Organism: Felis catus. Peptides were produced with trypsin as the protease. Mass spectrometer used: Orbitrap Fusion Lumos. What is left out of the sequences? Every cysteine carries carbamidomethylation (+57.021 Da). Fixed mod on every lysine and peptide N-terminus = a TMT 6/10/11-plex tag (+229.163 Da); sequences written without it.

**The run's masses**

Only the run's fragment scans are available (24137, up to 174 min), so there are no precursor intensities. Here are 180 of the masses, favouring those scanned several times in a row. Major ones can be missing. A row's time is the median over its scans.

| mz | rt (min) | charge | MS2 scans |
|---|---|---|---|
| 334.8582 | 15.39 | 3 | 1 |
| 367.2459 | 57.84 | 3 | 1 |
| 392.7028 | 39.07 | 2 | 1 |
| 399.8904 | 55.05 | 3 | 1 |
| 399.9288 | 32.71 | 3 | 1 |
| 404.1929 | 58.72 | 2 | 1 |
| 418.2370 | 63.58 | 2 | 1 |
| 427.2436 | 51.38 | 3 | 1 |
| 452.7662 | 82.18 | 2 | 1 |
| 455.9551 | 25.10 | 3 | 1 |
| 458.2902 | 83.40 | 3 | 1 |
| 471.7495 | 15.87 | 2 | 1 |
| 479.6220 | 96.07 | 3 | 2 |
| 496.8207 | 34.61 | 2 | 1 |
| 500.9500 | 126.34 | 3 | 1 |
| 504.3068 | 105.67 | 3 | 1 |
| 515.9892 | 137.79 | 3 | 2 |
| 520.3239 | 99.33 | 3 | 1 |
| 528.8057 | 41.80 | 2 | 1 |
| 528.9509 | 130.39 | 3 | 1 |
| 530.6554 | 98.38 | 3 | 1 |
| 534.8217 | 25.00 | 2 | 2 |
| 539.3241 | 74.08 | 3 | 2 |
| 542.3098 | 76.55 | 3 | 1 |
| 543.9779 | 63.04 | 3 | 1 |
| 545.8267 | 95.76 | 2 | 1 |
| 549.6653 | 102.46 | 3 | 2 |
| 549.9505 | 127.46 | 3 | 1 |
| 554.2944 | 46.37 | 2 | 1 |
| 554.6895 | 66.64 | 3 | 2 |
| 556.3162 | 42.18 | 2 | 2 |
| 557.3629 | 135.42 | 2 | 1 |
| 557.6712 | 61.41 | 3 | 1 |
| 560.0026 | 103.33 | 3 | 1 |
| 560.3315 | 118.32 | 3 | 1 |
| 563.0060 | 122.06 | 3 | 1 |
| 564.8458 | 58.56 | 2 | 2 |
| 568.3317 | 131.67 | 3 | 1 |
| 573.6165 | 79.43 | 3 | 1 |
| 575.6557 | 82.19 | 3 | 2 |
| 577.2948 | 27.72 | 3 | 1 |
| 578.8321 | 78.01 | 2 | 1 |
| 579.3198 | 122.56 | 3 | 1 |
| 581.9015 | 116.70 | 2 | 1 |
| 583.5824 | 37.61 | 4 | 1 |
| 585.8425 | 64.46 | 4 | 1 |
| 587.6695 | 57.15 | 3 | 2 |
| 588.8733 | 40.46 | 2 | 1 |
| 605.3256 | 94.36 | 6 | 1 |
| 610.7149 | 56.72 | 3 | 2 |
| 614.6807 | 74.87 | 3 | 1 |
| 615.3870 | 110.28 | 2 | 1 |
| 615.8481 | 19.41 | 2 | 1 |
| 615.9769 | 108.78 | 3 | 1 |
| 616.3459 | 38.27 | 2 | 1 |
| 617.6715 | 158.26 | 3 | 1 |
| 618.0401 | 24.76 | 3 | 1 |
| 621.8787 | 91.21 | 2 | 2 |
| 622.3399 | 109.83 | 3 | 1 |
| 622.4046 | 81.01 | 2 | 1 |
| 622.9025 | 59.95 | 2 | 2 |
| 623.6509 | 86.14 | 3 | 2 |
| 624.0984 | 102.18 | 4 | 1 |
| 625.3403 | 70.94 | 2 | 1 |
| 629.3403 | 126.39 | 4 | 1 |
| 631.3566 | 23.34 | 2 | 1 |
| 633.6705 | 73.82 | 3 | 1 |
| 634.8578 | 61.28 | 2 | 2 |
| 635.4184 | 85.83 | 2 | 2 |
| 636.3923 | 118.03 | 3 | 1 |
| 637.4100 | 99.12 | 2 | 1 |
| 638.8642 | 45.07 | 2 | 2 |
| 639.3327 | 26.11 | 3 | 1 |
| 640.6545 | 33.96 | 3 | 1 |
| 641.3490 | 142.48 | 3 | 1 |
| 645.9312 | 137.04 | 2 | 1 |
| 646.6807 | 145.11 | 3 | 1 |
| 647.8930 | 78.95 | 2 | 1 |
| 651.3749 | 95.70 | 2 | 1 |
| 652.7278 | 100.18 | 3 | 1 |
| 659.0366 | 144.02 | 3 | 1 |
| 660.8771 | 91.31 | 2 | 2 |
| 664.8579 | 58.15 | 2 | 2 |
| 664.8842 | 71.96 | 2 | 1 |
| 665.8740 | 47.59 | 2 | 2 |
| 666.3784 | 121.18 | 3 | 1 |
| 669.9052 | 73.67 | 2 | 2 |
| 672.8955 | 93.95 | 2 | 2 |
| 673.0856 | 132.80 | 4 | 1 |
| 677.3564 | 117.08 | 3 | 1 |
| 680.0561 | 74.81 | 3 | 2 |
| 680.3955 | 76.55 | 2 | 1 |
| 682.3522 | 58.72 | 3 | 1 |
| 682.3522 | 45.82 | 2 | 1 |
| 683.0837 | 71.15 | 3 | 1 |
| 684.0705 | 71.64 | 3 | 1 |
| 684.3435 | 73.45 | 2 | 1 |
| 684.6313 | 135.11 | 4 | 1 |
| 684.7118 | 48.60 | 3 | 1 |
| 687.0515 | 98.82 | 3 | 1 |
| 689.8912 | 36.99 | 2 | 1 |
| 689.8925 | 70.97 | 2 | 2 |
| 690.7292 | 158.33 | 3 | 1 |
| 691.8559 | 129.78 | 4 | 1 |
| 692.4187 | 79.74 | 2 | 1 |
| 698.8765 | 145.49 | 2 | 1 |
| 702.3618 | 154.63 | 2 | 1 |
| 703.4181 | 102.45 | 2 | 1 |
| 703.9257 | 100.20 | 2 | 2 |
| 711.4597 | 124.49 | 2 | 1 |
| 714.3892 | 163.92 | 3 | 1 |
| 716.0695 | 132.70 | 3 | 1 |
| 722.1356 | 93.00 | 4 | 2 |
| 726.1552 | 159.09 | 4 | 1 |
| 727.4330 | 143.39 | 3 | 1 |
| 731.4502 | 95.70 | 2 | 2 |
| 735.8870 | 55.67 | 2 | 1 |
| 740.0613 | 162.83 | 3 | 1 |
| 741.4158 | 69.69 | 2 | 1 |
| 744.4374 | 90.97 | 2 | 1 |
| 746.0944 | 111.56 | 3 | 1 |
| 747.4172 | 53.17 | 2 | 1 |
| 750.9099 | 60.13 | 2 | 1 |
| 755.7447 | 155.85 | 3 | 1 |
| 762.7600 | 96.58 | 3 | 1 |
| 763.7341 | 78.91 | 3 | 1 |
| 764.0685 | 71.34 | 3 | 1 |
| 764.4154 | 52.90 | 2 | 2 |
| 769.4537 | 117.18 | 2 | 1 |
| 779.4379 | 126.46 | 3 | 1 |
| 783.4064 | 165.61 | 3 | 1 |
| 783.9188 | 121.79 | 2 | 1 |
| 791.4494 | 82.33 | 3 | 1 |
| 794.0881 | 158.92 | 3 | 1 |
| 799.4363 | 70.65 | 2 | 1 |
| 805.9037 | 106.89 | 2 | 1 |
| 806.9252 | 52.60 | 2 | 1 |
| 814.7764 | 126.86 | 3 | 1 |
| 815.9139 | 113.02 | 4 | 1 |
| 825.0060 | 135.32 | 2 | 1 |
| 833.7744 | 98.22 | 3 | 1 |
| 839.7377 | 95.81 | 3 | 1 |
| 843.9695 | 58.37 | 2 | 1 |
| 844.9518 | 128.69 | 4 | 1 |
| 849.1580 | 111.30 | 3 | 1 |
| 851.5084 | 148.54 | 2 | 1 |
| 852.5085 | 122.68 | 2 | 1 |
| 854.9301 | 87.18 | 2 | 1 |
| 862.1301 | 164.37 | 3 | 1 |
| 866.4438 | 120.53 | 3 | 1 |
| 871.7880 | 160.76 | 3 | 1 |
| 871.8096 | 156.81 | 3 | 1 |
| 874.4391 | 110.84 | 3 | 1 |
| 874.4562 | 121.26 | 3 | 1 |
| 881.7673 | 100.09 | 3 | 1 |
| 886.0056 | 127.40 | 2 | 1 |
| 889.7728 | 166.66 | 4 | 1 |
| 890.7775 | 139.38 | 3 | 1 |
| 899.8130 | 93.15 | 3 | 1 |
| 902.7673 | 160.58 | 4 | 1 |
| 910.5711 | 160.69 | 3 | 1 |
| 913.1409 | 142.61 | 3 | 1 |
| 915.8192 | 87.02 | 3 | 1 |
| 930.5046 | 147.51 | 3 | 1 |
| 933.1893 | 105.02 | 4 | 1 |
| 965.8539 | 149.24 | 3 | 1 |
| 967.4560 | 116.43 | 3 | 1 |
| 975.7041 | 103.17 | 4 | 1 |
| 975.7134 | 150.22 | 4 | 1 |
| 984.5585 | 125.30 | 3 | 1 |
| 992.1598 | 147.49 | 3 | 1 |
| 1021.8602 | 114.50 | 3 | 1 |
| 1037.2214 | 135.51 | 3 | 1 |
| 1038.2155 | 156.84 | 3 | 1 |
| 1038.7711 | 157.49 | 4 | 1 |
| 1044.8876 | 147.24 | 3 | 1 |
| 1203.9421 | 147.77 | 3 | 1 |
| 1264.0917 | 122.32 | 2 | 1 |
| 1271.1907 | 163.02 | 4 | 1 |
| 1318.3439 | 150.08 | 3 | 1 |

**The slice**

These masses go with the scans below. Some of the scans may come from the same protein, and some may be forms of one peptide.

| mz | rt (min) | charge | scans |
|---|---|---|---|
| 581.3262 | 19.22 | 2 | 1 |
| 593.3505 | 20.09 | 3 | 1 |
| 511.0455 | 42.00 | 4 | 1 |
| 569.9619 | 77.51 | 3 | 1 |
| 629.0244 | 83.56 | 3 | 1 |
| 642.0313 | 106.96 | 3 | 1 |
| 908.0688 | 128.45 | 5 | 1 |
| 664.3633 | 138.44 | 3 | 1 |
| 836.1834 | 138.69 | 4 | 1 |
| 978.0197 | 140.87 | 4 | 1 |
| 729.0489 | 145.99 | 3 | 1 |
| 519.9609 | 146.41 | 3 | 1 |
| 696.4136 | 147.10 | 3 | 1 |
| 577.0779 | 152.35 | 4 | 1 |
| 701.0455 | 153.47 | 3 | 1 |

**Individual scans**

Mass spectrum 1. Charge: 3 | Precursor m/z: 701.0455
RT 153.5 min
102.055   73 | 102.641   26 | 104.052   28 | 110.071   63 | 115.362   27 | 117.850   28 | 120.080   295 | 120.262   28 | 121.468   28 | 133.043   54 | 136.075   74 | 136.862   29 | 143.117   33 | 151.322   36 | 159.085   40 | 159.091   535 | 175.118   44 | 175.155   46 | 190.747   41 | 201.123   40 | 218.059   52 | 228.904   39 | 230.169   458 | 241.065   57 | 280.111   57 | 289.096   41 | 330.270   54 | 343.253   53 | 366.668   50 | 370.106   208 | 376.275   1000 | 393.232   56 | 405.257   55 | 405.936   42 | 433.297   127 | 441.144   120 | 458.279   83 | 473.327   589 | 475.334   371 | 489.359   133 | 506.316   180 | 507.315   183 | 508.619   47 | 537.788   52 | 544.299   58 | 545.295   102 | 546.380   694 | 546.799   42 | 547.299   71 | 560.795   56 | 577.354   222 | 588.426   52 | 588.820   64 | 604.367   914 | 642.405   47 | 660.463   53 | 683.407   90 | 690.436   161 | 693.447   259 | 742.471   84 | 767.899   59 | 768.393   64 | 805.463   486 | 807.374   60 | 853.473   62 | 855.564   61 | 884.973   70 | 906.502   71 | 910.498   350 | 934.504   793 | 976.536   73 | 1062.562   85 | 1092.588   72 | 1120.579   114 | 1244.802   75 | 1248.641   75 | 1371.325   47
Possible sequences: {"YIALDEWAGCFGIK": "99%"}
Peak assignments:
102.055,immonium E
120.080,immonium F
133.043,immonium C(cam)
136.075,immonium Y
159.091,immonium W
218.059,internal GC
230.169,cleaved tag
289.096,internal AGC
376.275,y1
393.232,b1
489.359,y2
506.316,b2
546.380,y3
577.354,b3
690.436,b4
693.447,y4
805.463,b5
853.473,y5
910.498,y6
934.504,b6
1092.588,a7
1120.579,b7
1248.641,b9

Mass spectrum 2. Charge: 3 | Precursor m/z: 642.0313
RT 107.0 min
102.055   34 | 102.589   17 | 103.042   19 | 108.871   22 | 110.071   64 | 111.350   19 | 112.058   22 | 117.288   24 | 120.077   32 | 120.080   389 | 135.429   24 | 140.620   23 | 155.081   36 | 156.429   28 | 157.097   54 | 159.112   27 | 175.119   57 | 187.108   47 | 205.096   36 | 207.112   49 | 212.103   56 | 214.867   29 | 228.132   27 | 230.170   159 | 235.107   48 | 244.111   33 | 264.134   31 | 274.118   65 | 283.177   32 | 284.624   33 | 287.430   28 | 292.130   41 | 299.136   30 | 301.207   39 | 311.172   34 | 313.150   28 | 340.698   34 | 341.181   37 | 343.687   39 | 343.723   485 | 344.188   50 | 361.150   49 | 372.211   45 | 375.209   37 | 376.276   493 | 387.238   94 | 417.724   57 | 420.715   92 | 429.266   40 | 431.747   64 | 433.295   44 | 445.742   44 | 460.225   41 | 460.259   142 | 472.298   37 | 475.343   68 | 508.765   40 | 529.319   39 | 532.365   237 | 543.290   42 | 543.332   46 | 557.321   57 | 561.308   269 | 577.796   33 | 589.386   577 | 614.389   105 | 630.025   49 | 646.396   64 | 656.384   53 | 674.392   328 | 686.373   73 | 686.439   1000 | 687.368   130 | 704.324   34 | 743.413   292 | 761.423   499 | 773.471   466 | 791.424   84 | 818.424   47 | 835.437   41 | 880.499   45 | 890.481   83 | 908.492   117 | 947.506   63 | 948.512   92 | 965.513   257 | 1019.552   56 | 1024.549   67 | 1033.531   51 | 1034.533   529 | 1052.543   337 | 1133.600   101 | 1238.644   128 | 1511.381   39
Possible sequences: {"TETISFGSVSPGGVK": "99%"}
Peak assignments:
102.055,immonium E
120.080,immonium F
155.081,internal PG
157.097,internal GV
159.112,internal SV-CO
187.108,internal SV
205.096,internal FG
207.112,internal SF-CO
212.103,internal PGG
230.170,cleaved tag
235.107,internal SF
274.118,internal SFG-H2O
292.130,internal SFG
299.136,internal SPGG
311.172,internal PGGV
341.181,internal VSPG
343.723,y5^2+
376.276,y1
387.238,y6^2+
460.259,b2
475.343,y2
532.365,y3
561.308,b3
589.386,y4
646.396,a4
656.384,b4-H2O
674.392,b4
686.439,y5
743.413,b5-H2O
761.423,b5
773.471,y6
880.499,a6
890.481,b6-H2O
908.492,b6
947.506,b7-H2O
965.513,b7
1024.549,a8
1034.533,b8-H2O
1052.543,b8
1133.600,b9-H2O
1238.644,b10

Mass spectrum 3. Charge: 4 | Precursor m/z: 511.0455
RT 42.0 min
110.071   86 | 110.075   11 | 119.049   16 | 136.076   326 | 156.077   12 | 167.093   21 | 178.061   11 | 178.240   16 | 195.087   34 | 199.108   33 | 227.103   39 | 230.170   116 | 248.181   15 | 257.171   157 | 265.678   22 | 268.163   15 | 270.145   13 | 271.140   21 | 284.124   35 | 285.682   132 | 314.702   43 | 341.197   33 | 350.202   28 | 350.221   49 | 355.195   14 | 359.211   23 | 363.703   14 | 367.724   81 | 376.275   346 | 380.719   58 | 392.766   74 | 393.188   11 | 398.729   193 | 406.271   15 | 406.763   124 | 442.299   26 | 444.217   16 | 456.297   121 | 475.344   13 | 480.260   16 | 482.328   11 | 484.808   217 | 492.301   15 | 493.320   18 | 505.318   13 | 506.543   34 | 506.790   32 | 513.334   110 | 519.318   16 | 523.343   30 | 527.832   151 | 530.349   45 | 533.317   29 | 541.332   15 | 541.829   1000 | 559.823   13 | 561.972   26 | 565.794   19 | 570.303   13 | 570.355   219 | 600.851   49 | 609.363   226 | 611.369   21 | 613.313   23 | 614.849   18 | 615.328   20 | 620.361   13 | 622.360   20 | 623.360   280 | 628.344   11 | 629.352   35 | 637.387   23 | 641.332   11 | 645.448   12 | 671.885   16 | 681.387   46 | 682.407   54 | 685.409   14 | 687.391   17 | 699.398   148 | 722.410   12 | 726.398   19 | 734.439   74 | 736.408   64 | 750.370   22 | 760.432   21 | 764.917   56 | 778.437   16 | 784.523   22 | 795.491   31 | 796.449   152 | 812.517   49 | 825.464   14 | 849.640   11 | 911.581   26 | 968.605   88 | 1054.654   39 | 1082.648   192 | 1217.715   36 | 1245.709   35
Possible sequences: {"RIEAIVGNYPEGHK": "99%"}
Peak assignments:
110.071,immonium H
136.076,immonium Y
167.093,internal GH-CO
195.087,internal GH
199.108,internal PE-CO
227.103,internal PE
230.170,cleaved tag
257.171,y2^2+
271.140,internal VGN
284.124,internal PEG
285.682,y3^2+
314.702,b3^2+
341.197,y4-H2O^2+
350.202,y4^2+
350.221,b4^2+
376.275,y1
398.729,y5^2+
406.763,b5^2+
456.297,b6^2+
480.260,y6^2+
482.328,b2-NH3
484.808,b7^2+
506.543,precursor-H2O^4+
506.790,precursor-NH3^4+
513.334,y2
533.317,b8-NH3^2+
541.829,b8^2+
565.794,y8^2+
570.355,y3
611.369,b3-NH3
614.849,b9-NH3^2+
615.328,y9^2+
623.360,b9^2+
671.885,b10^2+
681.387,y4-H2O
682.407,b4-NH3
699.398,y4
736.408,b11^2+
764.917,b12^2+
778.437,y5-H2O
784.523,a5
795.491,b5-NH3
796.449,y5
812.517,b5
911.581,b6
968.605,b7
1054.654,a8
1082.648,b8
1217.715,a9
1245.709,b9

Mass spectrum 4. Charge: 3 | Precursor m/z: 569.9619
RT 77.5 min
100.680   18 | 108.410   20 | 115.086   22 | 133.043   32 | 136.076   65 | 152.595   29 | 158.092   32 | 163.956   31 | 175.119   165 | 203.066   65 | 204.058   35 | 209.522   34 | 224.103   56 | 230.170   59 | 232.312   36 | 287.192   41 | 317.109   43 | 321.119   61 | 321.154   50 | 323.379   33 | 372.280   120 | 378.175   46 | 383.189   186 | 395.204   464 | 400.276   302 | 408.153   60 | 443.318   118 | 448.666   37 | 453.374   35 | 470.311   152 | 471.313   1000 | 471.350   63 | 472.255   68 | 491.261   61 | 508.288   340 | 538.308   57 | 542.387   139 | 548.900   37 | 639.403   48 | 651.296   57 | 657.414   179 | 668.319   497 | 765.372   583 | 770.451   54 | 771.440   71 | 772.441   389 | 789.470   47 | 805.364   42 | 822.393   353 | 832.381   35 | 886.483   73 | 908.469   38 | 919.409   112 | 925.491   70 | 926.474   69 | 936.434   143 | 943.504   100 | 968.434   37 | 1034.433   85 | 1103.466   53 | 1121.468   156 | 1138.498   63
Possible sequences: {"GLAVSDNGPCLGYR": "99%"}
Peak assignments:
133.043,immonium C(cam)
136.076,immonium Y
158.092,y1-NH3
175.119,y1
203.066,internal SD
230.170,cleaved tag
287.192,b1
317.109,internal SDN
321.154,y2-NH3
372.280,a2
378.175,y3-NH3
383.189,y6^2+
395.204,y3
400.276,b2
443.318,a3
471.313,b3
491.261,y4-NH3
508.288,y4
639.403,b5-H2O
651.296,y5-NH3
657.414,b5
668.319,y5
765.372,y6
772.441,b6
805.364,y7-NH3
822.393,y7
886.483,b7
919.409,y8-NH3
925.491,b8-H2O
926.474,b8-NH3
936.434,y8
943.504,b8
1034.433,y9-NH3
1121.468,y10-NH3
1138.498,y10

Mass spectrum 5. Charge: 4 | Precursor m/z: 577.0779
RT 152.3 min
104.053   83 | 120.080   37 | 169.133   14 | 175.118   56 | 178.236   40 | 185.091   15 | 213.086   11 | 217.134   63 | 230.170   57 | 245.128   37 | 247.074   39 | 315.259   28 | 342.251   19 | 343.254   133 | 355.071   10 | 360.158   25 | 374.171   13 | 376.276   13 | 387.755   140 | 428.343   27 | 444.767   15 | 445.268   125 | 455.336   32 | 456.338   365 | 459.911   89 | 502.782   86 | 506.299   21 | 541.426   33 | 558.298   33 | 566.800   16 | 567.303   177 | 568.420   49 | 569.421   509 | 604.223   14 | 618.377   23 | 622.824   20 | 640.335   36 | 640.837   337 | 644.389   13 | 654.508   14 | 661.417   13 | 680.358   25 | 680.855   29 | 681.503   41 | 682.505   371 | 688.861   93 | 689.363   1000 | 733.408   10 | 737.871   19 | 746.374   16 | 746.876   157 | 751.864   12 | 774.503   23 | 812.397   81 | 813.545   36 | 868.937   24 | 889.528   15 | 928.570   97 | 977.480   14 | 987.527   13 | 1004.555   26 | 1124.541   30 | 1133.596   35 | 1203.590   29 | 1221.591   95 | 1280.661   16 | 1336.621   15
Possible sequences: {"LIILMDPFEDDLKER": "99%"}
Peak assignments:
104.053,immonium M
120.080,immonium F
175.118,y1
185.091,internal DP-CO
213.086,internal DP
217.134,internal PF-CO
230.170,cleaved tag
245.128,internal PF
247.074,internal MD
315.259,a1
343.254,b1
360.158,internal LMD
374.171,internal PFE
387.755,y4^2+
428.343,a2
445.268,y5^2+
456.338,b2
459.911,y9^3+
502.782,y6^2+
541.426,a3
558.298,y7-H2O^2+
567.303,y7^2+
569.421,b3
604.223,internal PFEDD
640.837,y8^2+
644.389,y3-NH3
654.508,a4
661.417,y3
680.358,y9-H2O^2+
680.855,y9-NH3^2+
682.505,b4
689.363,y9^2+
737.871,y10-H2O^2+
746.876,y10^2+
774.503,y4
812.397,y11^2+
813.545,b5
868.937,y12^2+
889.528,y5
928.570,b6
987.527,y6-NH3
1004.555,y6
1133.596,y7
1280.661,y8

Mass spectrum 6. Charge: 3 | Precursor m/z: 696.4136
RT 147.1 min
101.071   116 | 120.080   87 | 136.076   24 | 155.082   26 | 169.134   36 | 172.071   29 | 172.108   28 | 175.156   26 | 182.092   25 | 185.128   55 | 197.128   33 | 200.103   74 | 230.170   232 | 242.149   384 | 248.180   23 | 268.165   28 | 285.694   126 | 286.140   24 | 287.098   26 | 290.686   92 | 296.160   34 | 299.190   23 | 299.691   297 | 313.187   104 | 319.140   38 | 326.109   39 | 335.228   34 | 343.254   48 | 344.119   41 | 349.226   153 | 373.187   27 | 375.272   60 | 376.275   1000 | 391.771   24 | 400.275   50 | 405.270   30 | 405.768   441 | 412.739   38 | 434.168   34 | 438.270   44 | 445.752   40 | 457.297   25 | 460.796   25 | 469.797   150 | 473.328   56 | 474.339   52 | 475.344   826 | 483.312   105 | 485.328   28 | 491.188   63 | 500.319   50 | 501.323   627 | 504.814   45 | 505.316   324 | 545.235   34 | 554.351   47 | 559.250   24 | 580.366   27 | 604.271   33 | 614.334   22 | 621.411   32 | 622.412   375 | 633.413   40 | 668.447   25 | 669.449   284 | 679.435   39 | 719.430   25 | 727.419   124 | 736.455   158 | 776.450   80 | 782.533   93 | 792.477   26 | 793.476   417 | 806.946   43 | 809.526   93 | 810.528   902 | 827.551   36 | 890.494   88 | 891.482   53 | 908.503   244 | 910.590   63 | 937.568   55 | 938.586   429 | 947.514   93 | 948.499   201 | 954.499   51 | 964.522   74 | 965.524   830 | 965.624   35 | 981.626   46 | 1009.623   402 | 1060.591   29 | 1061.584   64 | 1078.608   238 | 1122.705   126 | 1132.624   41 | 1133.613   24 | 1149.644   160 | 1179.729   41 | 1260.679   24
Possible sequences: {"LGTPVLQALGDGNFVK": "99%"}
Peak assignments:
101.071,immonium Q
120.080,immonium F
169.134,internal PV-CO
172.071,internal GN
172.108,internal QA-CO
185.128,internal AL
197.128,internal PV
200.103,internal QA
230.170,cleaved tag
242.149,internal LQ
286.140,internal LGD
287.098,internal DGN
313.187,internal LQA
319.140,internal GNF
343.254,b1
344.119,internal GDGN
376.275,y1
400.275,b2
434.168,internal DGNF
438.270,internal PVLQ
445.752,y6-H2O^2+
473.328,a3
475.344,y2
483.312,b3-H2O
501.323,b3
580.366,b4-H2O
622.412,y3
679.435,b5-H2O
719.430,y4-NH3
736.455,y4
776.450,y5-NH3
782.533,a6
793.476,y5
810.528,b6
890.494,y6-H2O
891.482,y6-NH3
908.503,y6
910.590,a7
938.586,b7
947.514,y7-H2O
948.499,y7-NH3
965.524,y7
981.626,a8
1009.623,b8
1060.591,y8-H2O
1061.584,y8-NH3
1078.608,y8
1122.705,b9
1132.624,y9-NH3
1149.644,y9
1179.729,b10
1260.679,y10-NH3

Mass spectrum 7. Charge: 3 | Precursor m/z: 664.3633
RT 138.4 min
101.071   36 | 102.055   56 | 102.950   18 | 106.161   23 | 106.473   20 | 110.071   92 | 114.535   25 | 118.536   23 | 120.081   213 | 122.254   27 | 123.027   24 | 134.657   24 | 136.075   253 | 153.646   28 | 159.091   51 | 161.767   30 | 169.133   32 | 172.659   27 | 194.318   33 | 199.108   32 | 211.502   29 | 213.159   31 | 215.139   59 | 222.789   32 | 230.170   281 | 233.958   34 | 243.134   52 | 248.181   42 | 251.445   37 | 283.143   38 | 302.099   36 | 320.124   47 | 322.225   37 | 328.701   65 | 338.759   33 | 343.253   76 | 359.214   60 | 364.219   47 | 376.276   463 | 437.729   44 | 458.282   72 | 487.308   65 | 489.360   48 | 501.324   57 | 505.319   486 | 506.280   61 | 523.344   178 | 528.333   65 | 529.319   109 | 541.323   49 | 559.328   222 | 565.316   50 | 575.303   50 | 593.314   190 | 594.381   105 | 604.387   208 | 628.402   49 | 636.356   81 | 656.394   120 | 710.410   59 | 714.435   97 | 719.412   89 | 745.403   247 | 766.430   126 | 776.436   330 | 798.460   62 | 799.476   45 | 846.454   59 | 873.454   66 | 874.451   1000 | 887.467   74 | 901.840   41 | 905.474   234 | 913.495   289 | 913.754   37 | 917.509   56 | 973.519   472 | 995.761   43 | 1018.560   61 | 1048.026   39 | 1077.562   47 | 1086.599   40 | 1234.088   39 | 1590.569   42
Possible sequences: {"EVTWEVLEGDVEK": "99%"}
Peak assignments:
102.055,immonium E
159.091,immonium W
213.159,internal VL
215.139,internal LE-CO
230.170,cleaved tag
243.134,internal LE
302.099,internal EGD
359.214,b1
376.276,y1
458.282,b2
487.308,y2-H2O
505.319,y2
541.323,b3-H2O
559.328,b3
604.387,y3
719.412,y4
745.403,b4
776.436,y5
846.454,a5
874.451,b5
887.467,y6-H2O
905.474,y6
973.519,b6
1018.560,y7
1086.599,b7
Another precursor seems to contribute: LANQAADYFGDAFK (3+, m/z 663.69): y2 523.344, b3 528.333, y3 594.381, b4 656.394, y5 766.430, b7 913.495

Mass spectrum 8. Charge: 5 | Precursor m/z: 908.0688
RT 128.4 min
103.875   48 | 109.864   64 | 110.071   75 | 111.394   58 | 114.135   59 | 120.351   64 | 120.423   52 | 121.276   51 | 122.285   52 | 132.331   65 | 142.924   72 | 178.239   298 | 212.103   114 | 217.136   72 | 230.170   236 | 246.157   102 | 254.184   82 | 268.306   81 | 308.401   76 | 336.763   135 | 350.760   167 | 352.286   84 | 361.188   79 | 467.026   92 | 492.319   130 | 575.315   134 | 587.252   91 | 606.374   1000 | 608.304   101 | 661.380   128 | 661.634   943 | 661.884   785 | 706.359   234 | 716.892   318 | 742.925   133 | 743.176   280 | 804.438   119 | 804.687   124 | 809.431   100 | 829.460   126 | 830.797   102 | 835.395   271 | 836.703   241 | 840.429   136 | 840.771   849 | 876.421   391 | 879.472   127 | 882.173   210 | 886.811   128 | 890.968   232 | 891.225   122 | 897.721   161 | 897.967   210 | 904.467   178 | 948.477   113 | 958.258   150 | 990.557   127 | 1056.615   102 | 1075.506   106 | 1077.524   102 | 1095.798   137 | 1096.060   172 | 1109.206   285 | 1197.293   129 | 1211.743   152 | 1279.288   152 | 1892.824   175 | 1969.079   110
Possible sequences: {"LKPGEIDPN[Deamidated]PETKPARPDPIDMDEDELEMLSEAR": "40%", "LKPGEIDPNPETKPARPDPIDMDEDELEMLSEAR via the M+1 peak": "35%"}
A deamidated peptide is hard to tell from a heavier isotope of the unmodified one.
Peak assignments (top candidate):
230.170,cleaved tag
246.157,y2
350.760,b2^2+
492.319,b5^2+
575.315,y5
606.374,b7^2+
706.359,y6
835.395,y7
882.173,b18^3+
904.467,precursor-H2O^5+
948.477,y8
990.557,b21^3+
1077.524,y9
1109.206,y27^3+
1211.743,b7
1892.824,y16

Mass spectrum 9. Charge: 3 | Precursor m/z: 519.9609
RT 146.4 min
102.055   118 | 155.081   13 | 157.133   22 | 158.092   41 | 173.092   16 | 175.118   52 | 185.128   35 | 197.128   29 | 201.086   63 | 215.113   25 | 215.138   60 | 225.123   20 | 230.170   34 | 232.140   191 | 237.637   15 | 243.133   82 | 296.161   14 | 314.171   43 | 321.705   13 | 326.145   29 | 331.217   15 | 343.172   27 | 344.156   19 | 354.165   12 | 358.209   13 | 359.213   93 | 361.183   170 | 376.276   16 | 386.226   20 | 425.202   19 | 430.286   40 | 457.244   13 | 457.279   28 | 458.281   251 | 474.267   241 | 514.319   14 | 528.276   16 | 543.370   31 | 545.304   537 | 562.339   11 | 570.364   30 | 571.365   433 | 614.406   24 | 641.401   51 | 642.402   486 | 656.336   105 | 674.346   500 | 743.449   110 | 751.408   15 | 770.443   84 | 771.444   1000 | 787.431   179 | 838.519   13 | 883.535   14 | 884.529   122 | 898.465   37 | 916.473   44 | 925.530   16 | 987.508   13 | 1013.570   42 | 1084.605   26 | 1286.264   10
Possible sequences: {"EVLAELEALEGR": "99%"}
Peak assignments:
102.055,immonium E
157.133,internal LA-CO
158.092,y1-NH3
173.092,internal AE-CO
175.118,y1
185.128,internal LA
201.086,internal AE
215.113,y2-NH3
215.138,internal EL-CO
225.123,internal EL-H2O
230.170,cleaved tag
232.140,y2
237.637,y4^2+
243.133,internal EL
296.161,internal LAE-H2O
314.171,internal LAE
331.217,a1
343.172,y3-H2O
344.156,y3-NH3
359.213,b1
361.183,y3
430.286,a2
457.244,y4-NH3
458.281,b2
474.267,y4
528.276,y5-NH3
543.370,a3
545.304,y5
571.365,b3
614.406,a4
642.402,b4
656.336,y6-H2O
674.346,y6
743.449,a5
771.444,b5
787.431,y7
884.529,b6
898.465,y8-H2O
916.473,y8
987.508,y9
1013.570,b7
1084.605,b8

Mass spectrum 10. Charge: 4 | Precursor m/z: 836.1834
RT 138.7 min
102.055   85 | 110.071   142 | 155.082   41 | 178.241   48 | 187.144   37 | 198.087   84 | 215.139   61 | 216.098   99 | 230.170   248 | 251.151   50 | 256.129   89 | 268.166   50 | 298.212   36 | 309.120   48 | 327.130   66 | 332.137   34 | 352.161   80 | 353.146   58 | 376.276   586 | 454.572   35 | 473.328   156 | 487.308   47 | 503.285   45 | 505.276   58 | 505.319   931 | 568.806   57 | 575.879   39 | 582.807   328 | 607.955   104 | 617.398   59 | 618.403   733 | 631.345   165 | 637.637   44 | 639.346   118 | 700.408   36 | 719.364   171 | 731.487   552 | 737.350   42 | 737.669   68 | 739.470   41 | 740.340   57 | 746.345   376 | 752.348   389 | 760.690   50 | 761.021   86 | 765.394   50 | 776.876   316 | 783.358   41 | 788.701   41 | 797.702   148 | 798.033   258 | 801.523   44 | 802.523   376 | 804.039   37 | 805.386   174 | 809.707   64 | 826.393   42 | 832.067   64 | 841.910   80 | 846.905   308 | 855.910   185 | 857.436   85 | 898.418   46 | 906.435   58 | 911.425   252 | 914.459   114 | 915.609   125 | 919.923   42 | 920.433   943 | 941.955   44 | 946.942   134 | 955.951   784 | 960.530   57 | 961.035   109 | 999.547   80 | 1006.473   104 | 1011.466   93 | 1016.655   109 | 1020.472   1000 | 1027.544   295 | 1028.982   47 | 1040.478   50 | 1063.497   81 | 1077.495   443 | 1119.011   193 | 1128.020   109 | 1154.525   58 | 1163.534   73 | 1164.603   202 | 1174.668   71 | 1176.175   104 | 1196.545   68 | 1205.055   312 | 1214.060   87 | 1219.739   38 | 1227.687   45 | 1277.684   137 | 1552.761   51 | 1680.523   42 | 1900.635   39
Possible sequences: {"LCQPEGIHICDGTEAENTATLALLEK": "99%"}
Peak assignments:
102.055,immonium E
110.071,immonium H
187.144,internal TL-CO
198.087,internal NT-H2O
215.139,internal TL
216.098,internal NT
230.170,cleaved tag
251.151,internal IH
298.212,internal LAL
376.276,y1
487.308,y2-H2O
503.285,b2
505.319,y2
582.807,b8^2+
618.403,y3
631.345,b3
639.346,b9^2+
719.364,b10^2+
731.487,y4
776.876,b11^2+
802.523,y5
805.386,b12^2+
846.905,b13-H2O^2+
855.910,b13^2+
857.436,b5
911.425,b14-H2O^2+
914.459,b6
915.609,y6
920.433,b14^2+
946.942,b15-H2O^2+
955.951,b15^2+
999.547,a7
1011.466,b16-H2O^2+
1016.655,y7
1020.472,b16^2+
1027.544,b7
1077.495,b17^2+
1119.011,b18-H2O^2+
1128.020,b18^2+
1154.525,b19-H2O^2+
1163.534,b19^2+
1164.603,b8
1205.055,b20-H2O^2+
1214.060,b20^2+
1277.684,b9

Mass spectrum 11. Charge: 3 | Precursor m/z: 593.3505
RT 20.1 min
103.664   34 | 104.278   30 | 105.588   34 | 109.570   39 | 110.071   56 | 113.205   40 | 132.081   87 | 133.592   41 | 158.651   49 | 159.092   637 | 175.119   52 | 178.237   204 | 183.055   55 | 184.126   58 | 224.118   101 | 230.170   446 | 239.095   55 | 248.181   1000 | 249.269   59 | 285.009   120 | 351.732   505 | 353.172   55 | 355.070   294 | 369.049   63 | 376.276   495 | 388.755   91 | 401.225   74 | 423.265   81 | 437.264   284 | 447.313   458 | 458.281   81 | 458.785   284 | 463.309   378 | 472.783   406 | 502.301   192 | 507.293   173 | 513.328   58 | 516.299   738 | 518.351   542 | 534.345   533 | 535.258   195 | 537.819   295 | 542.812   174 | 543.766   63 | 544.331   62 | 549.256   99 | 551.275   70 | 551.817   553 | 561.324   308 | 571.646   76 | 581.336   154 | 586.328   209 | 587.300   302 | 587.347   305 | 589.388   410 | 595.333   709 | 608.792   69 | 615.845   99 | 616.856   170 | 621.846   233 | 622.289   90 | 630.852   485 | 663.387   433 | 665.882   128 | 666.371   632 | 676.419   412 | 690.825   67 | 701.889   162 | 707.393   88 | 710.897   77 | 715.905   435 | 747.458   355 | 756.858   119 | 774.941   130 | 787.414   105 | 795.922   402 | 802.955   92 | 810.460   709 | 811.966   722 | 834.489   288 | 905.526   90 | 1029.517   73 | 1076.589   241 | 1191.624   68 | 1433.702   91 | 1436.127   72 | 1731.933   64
Possible sequences: {"KDGNASASAAAK": "99%"}
Peak assignments:
230.170,cleaved tag
351.732,b2^2+
376.276,y1
437.264,b4^2+
447.313,y2
472.783,b5^2+
507.293,b6-H2O^2+
516.299,b6^2+
518.351,y3
542.812,b7-H2O^2+
551.817,b7^2+
586.328,b8-H2O^2+
587.347,precursor-H2O^3+
589.388,y4
595.333,b8^2+
621.846,b9-H2O^2+
630.852,b9^2+
666.371,b10^2+
676.419,y5
701.889,b11^2+
747.458,y6
834.489,y7
905.526,y8
1076.589,y10
1191.624,y11

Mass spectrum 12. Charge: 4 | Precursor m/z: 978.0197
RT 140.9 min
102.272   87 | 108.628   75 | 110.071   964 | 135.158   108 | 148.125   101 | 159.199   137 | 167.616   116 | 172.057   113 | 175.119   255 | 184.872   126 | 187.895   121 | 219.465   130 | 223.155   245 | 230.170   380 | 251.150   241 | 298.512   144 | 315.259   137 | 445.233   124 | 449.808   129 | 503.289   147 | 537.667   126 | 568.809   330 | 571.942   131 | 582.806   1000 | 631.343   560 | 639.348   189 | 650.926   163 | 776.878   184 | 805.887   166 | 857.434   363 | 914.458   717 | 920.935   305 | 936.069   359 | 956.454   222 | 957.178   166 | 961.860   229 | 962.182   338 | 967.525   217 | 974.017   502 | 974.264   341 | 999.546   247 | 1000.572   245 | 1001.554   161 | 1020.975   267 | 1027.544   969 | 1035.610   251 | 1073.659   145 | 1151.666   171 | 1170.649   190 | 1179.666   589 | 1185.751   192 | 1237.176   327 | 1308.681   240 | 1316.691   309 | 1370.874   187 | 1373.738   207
Against scan 10, the neutral mass is about 567.35 Da heavier. Recurring here: that scan's b2, b3, b5, b6, b7, b8^2+, b9^2+ and b11^2+. Shifted by that mass: scan 10's y3 to 1185.751 (y8 here).
Possible sequences: {"LCQPEGIHICDGTEAENTATLALLEKQGLIR": "90%"}
Peak assignments:
110.071,immonium H
175.119,y1
223.155,internal IH-CO
230.170,cleaved tag
251.150,internal IH
315.259,a1
503.289,b2
582.806,b8^2+
631.343,b3
639.348,b9^2+
776.878,b11^2+
857.434,b5
914.458,b6
999.546,a7
1027.544,b7
1035.610,y17^2+
1170.649,y20-NH3^2+
1185.751,y8
1316.691,y22^2+

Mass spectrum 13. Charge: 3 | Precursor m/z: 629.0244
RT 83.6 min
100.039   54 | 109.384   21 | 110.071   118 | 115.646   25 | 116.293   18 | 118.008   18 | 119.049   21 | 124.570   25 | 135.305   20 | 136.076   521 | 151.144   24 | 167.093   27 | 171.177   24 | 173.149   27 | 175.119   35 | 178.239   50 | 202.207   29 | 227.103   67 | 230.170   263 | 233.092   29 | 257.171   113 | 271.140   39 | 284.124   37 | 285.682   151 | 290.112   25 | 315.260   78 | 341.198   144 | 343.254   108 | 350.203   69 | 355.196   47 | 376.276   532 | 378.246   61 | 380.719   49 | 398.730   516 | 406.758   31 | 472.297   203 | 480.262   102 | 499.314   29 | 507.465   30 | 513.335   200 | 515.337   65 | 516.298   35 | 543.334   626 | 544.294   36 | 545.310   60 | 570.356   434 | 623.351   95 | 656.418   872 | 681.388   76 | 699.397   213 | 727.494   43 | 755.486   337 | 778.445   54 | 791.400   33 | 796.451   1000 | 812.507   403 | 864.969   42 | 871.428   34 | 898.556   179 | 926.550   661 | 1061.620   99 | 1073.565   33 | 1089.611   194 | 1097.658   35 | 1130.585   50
Relative to scan 3, the neutral mass is about 156.10 Da lighter. The peaks in common include scan 3's y2^2+, y3, y3^2+, y4, y4^2+, y5, y5^2+ and y6^2+. Shifted by that mass: that scan's b5 to 656.418 (b4 here), b6 to 755.486 (b5 here), b7 to 812.507 (b6 here), b8 to 926.550 (b7 here), b9 to 1089.611 (b8 here).
Possible sequences: {"IEAIVGNYPEGHK": "99%"}
Peak assignments:
110.071,immonium H
136.076,immonium Y
227.103,internal PE
230.170,cleaved tag
257.171,y2^2+
271.140,internal VGN
284.124,internal PEG
285.682,y3^2+
315.260,a1
341.198,y4-H2O^2+
343.254,b1
350.203,y4^2+
376.276,y1
398.730,y5^2+
472.297,b2
480.262,y6^2+
513.335,y2
515.337,a3
543.334,b3
570.356,y3
623.351,precursor-NH3^3+
656.418,b4
681.388,y4-H2O
699.397,y4
727.494,a5
755.486,b5
778.445,y5-H2O
796.451,y5
812.507,b6
898.556,a7
926.550,b7
1061.620,a8
1073.565,y7
1089.611,b8
1130.585,y8

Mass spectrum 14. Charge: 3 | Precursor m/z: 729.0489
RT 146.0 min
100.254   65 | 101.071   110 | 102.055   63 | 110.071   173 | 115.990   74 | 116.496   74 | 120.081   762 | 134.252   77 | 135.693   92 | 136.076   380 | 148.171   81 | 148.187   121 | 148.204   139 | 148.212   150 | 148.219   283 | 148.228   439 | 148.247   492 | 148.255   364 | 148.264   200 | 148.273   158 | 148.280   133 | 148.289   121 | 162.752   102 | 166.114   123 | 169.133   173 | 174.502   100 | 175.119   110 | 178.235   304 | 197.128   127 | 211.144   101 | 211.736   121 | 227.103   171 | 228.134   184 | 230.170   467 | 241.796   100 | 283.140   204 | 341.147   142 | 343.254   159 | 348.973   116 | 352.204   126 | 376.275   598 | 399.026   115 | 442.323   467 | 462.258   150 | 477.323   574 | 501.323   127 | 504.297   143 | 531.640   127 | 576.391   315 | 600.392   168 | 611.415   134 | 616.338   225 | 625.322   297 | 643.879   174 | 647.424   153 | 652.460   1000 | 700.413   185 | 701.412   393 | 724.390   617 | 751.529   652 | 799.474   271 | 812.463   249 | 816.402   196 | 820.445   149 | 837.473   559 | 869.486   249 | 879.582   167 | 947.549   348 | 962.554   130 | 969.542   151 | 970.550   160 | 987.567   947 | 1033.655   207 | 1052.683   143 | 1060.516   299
Possible sequences: {"TMYVLPFSM[Oxidation]GPVGSPLSR via the M+1 peak": "70%"}
Peak assignments:
120.081,immonium F
136.076,immonium Y
175.119,y1
228.134,y4-NH3^2+
230.170,cleaved tag
462.258,b2
616.338,y6
625.322,b3
724.390,b4
812.463,y8
837.473,b5
869.486,y9

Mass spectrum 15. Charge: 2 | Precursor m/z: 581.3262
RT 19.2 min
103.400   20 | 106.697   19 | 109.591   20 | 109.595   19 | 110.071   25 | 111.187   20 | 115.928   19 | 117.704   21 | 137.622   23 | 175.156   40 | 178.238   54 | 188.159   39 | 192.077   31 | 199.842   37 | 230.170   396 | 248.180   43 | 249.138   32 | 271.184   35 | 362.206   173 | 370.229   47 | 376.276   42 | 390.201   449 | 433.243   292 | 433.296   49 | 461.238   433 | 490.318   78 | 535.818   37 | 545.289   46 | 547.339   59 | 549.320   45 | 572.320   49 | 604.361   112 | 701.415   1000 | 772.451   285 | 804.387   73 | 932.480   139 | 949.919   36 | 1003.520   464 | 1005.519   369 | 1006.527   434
Possible sequences: {"CAPGGGGK": "99%"}
Peak assignments:
230.170,cleaved tag
362.206,a1
376.276,y1
390.201,b1
433.243,a2
433.296,y2
461.238,b2
490.318,y3
547.339,y4
572.320,precursor-H2O^2+
604.361,y5
701.415,y6
772.451,y7

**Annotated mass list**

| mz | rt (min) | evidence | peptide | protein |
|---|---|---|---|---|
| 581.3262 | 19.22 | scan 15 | CAPGGGGK | LASP1 |
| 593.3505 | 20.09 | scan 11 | KDGNASASAAAK | MATR3 |
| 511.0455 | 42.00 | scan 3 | RIEAIVGNYPEGHK | NDUFV2 |
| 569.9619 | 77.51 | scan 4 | GLAVSDNGPCLGYR | ACSL5 |
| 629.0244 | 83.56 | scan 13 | IEAIVGNYPEGHK | NDUFV2 |
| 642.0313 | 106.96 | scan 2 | TETISFGSVSPGGVK | EPB41L3 |
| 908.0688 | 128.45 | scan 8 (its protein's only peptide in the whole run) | LKPGEIDPN[Deamidated]PETKPARPDPIDMDEDELEMLSEAR (only a guess) | CDC5L, if the peptide is right (rests on one peptide) |
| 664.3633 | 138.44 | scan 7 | EVTWEVLEGDVEK | SSB |
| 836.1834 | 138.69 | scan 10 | LCQPEGIHICDGTEAENTATLALLEK | PCK2 |
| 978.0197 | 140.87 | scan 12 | LCQPEGIHICDGTEAENTATLALLEKQGLIR | PCK2 |
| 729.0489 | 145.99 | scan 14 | TMYVLPFSM[Oxidation]GPVGSPLSR via the M+1 peak (uncertain) | PCK2, if the peptide is right |
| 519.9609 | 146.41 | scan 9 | EVLAELEALEGR | PCK2 |
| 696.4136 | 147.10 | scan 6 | LGTPVLQALGDGNFVK | PCK2 |
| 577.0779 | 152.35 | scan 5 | LIILMDPFEDDLKER | ACSL5 |
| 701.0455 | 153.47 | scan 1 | YIALDEWAGCFGIK | SPARC |

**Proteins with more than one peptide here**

- Scans 3 and 13: 2 peptides of NADH dehydrogenase [ubiquinone] flavoprotein 2, mitochondrial (NDUFV2, A0ABI7WAG3). These scans cover residues 40-53 of its 227 residues.
- Scans 4 and 5: 2 peptides of Long-chain-fatty-acid--CoA ligase (ACSL5, A0ABI7W132). These scans cover residues 137-150 and 261-275 of its 736 residues.
- Scans 6, 9, 10 and 12: 4 peptides of phosphoenolpyruvate carboxykinase (GTP) (PCK2, A0ABI7ZXR9). These scans cover residues 54-84, 194-209 and 625-636 of its 640 residues. Scan 14 may belong here too.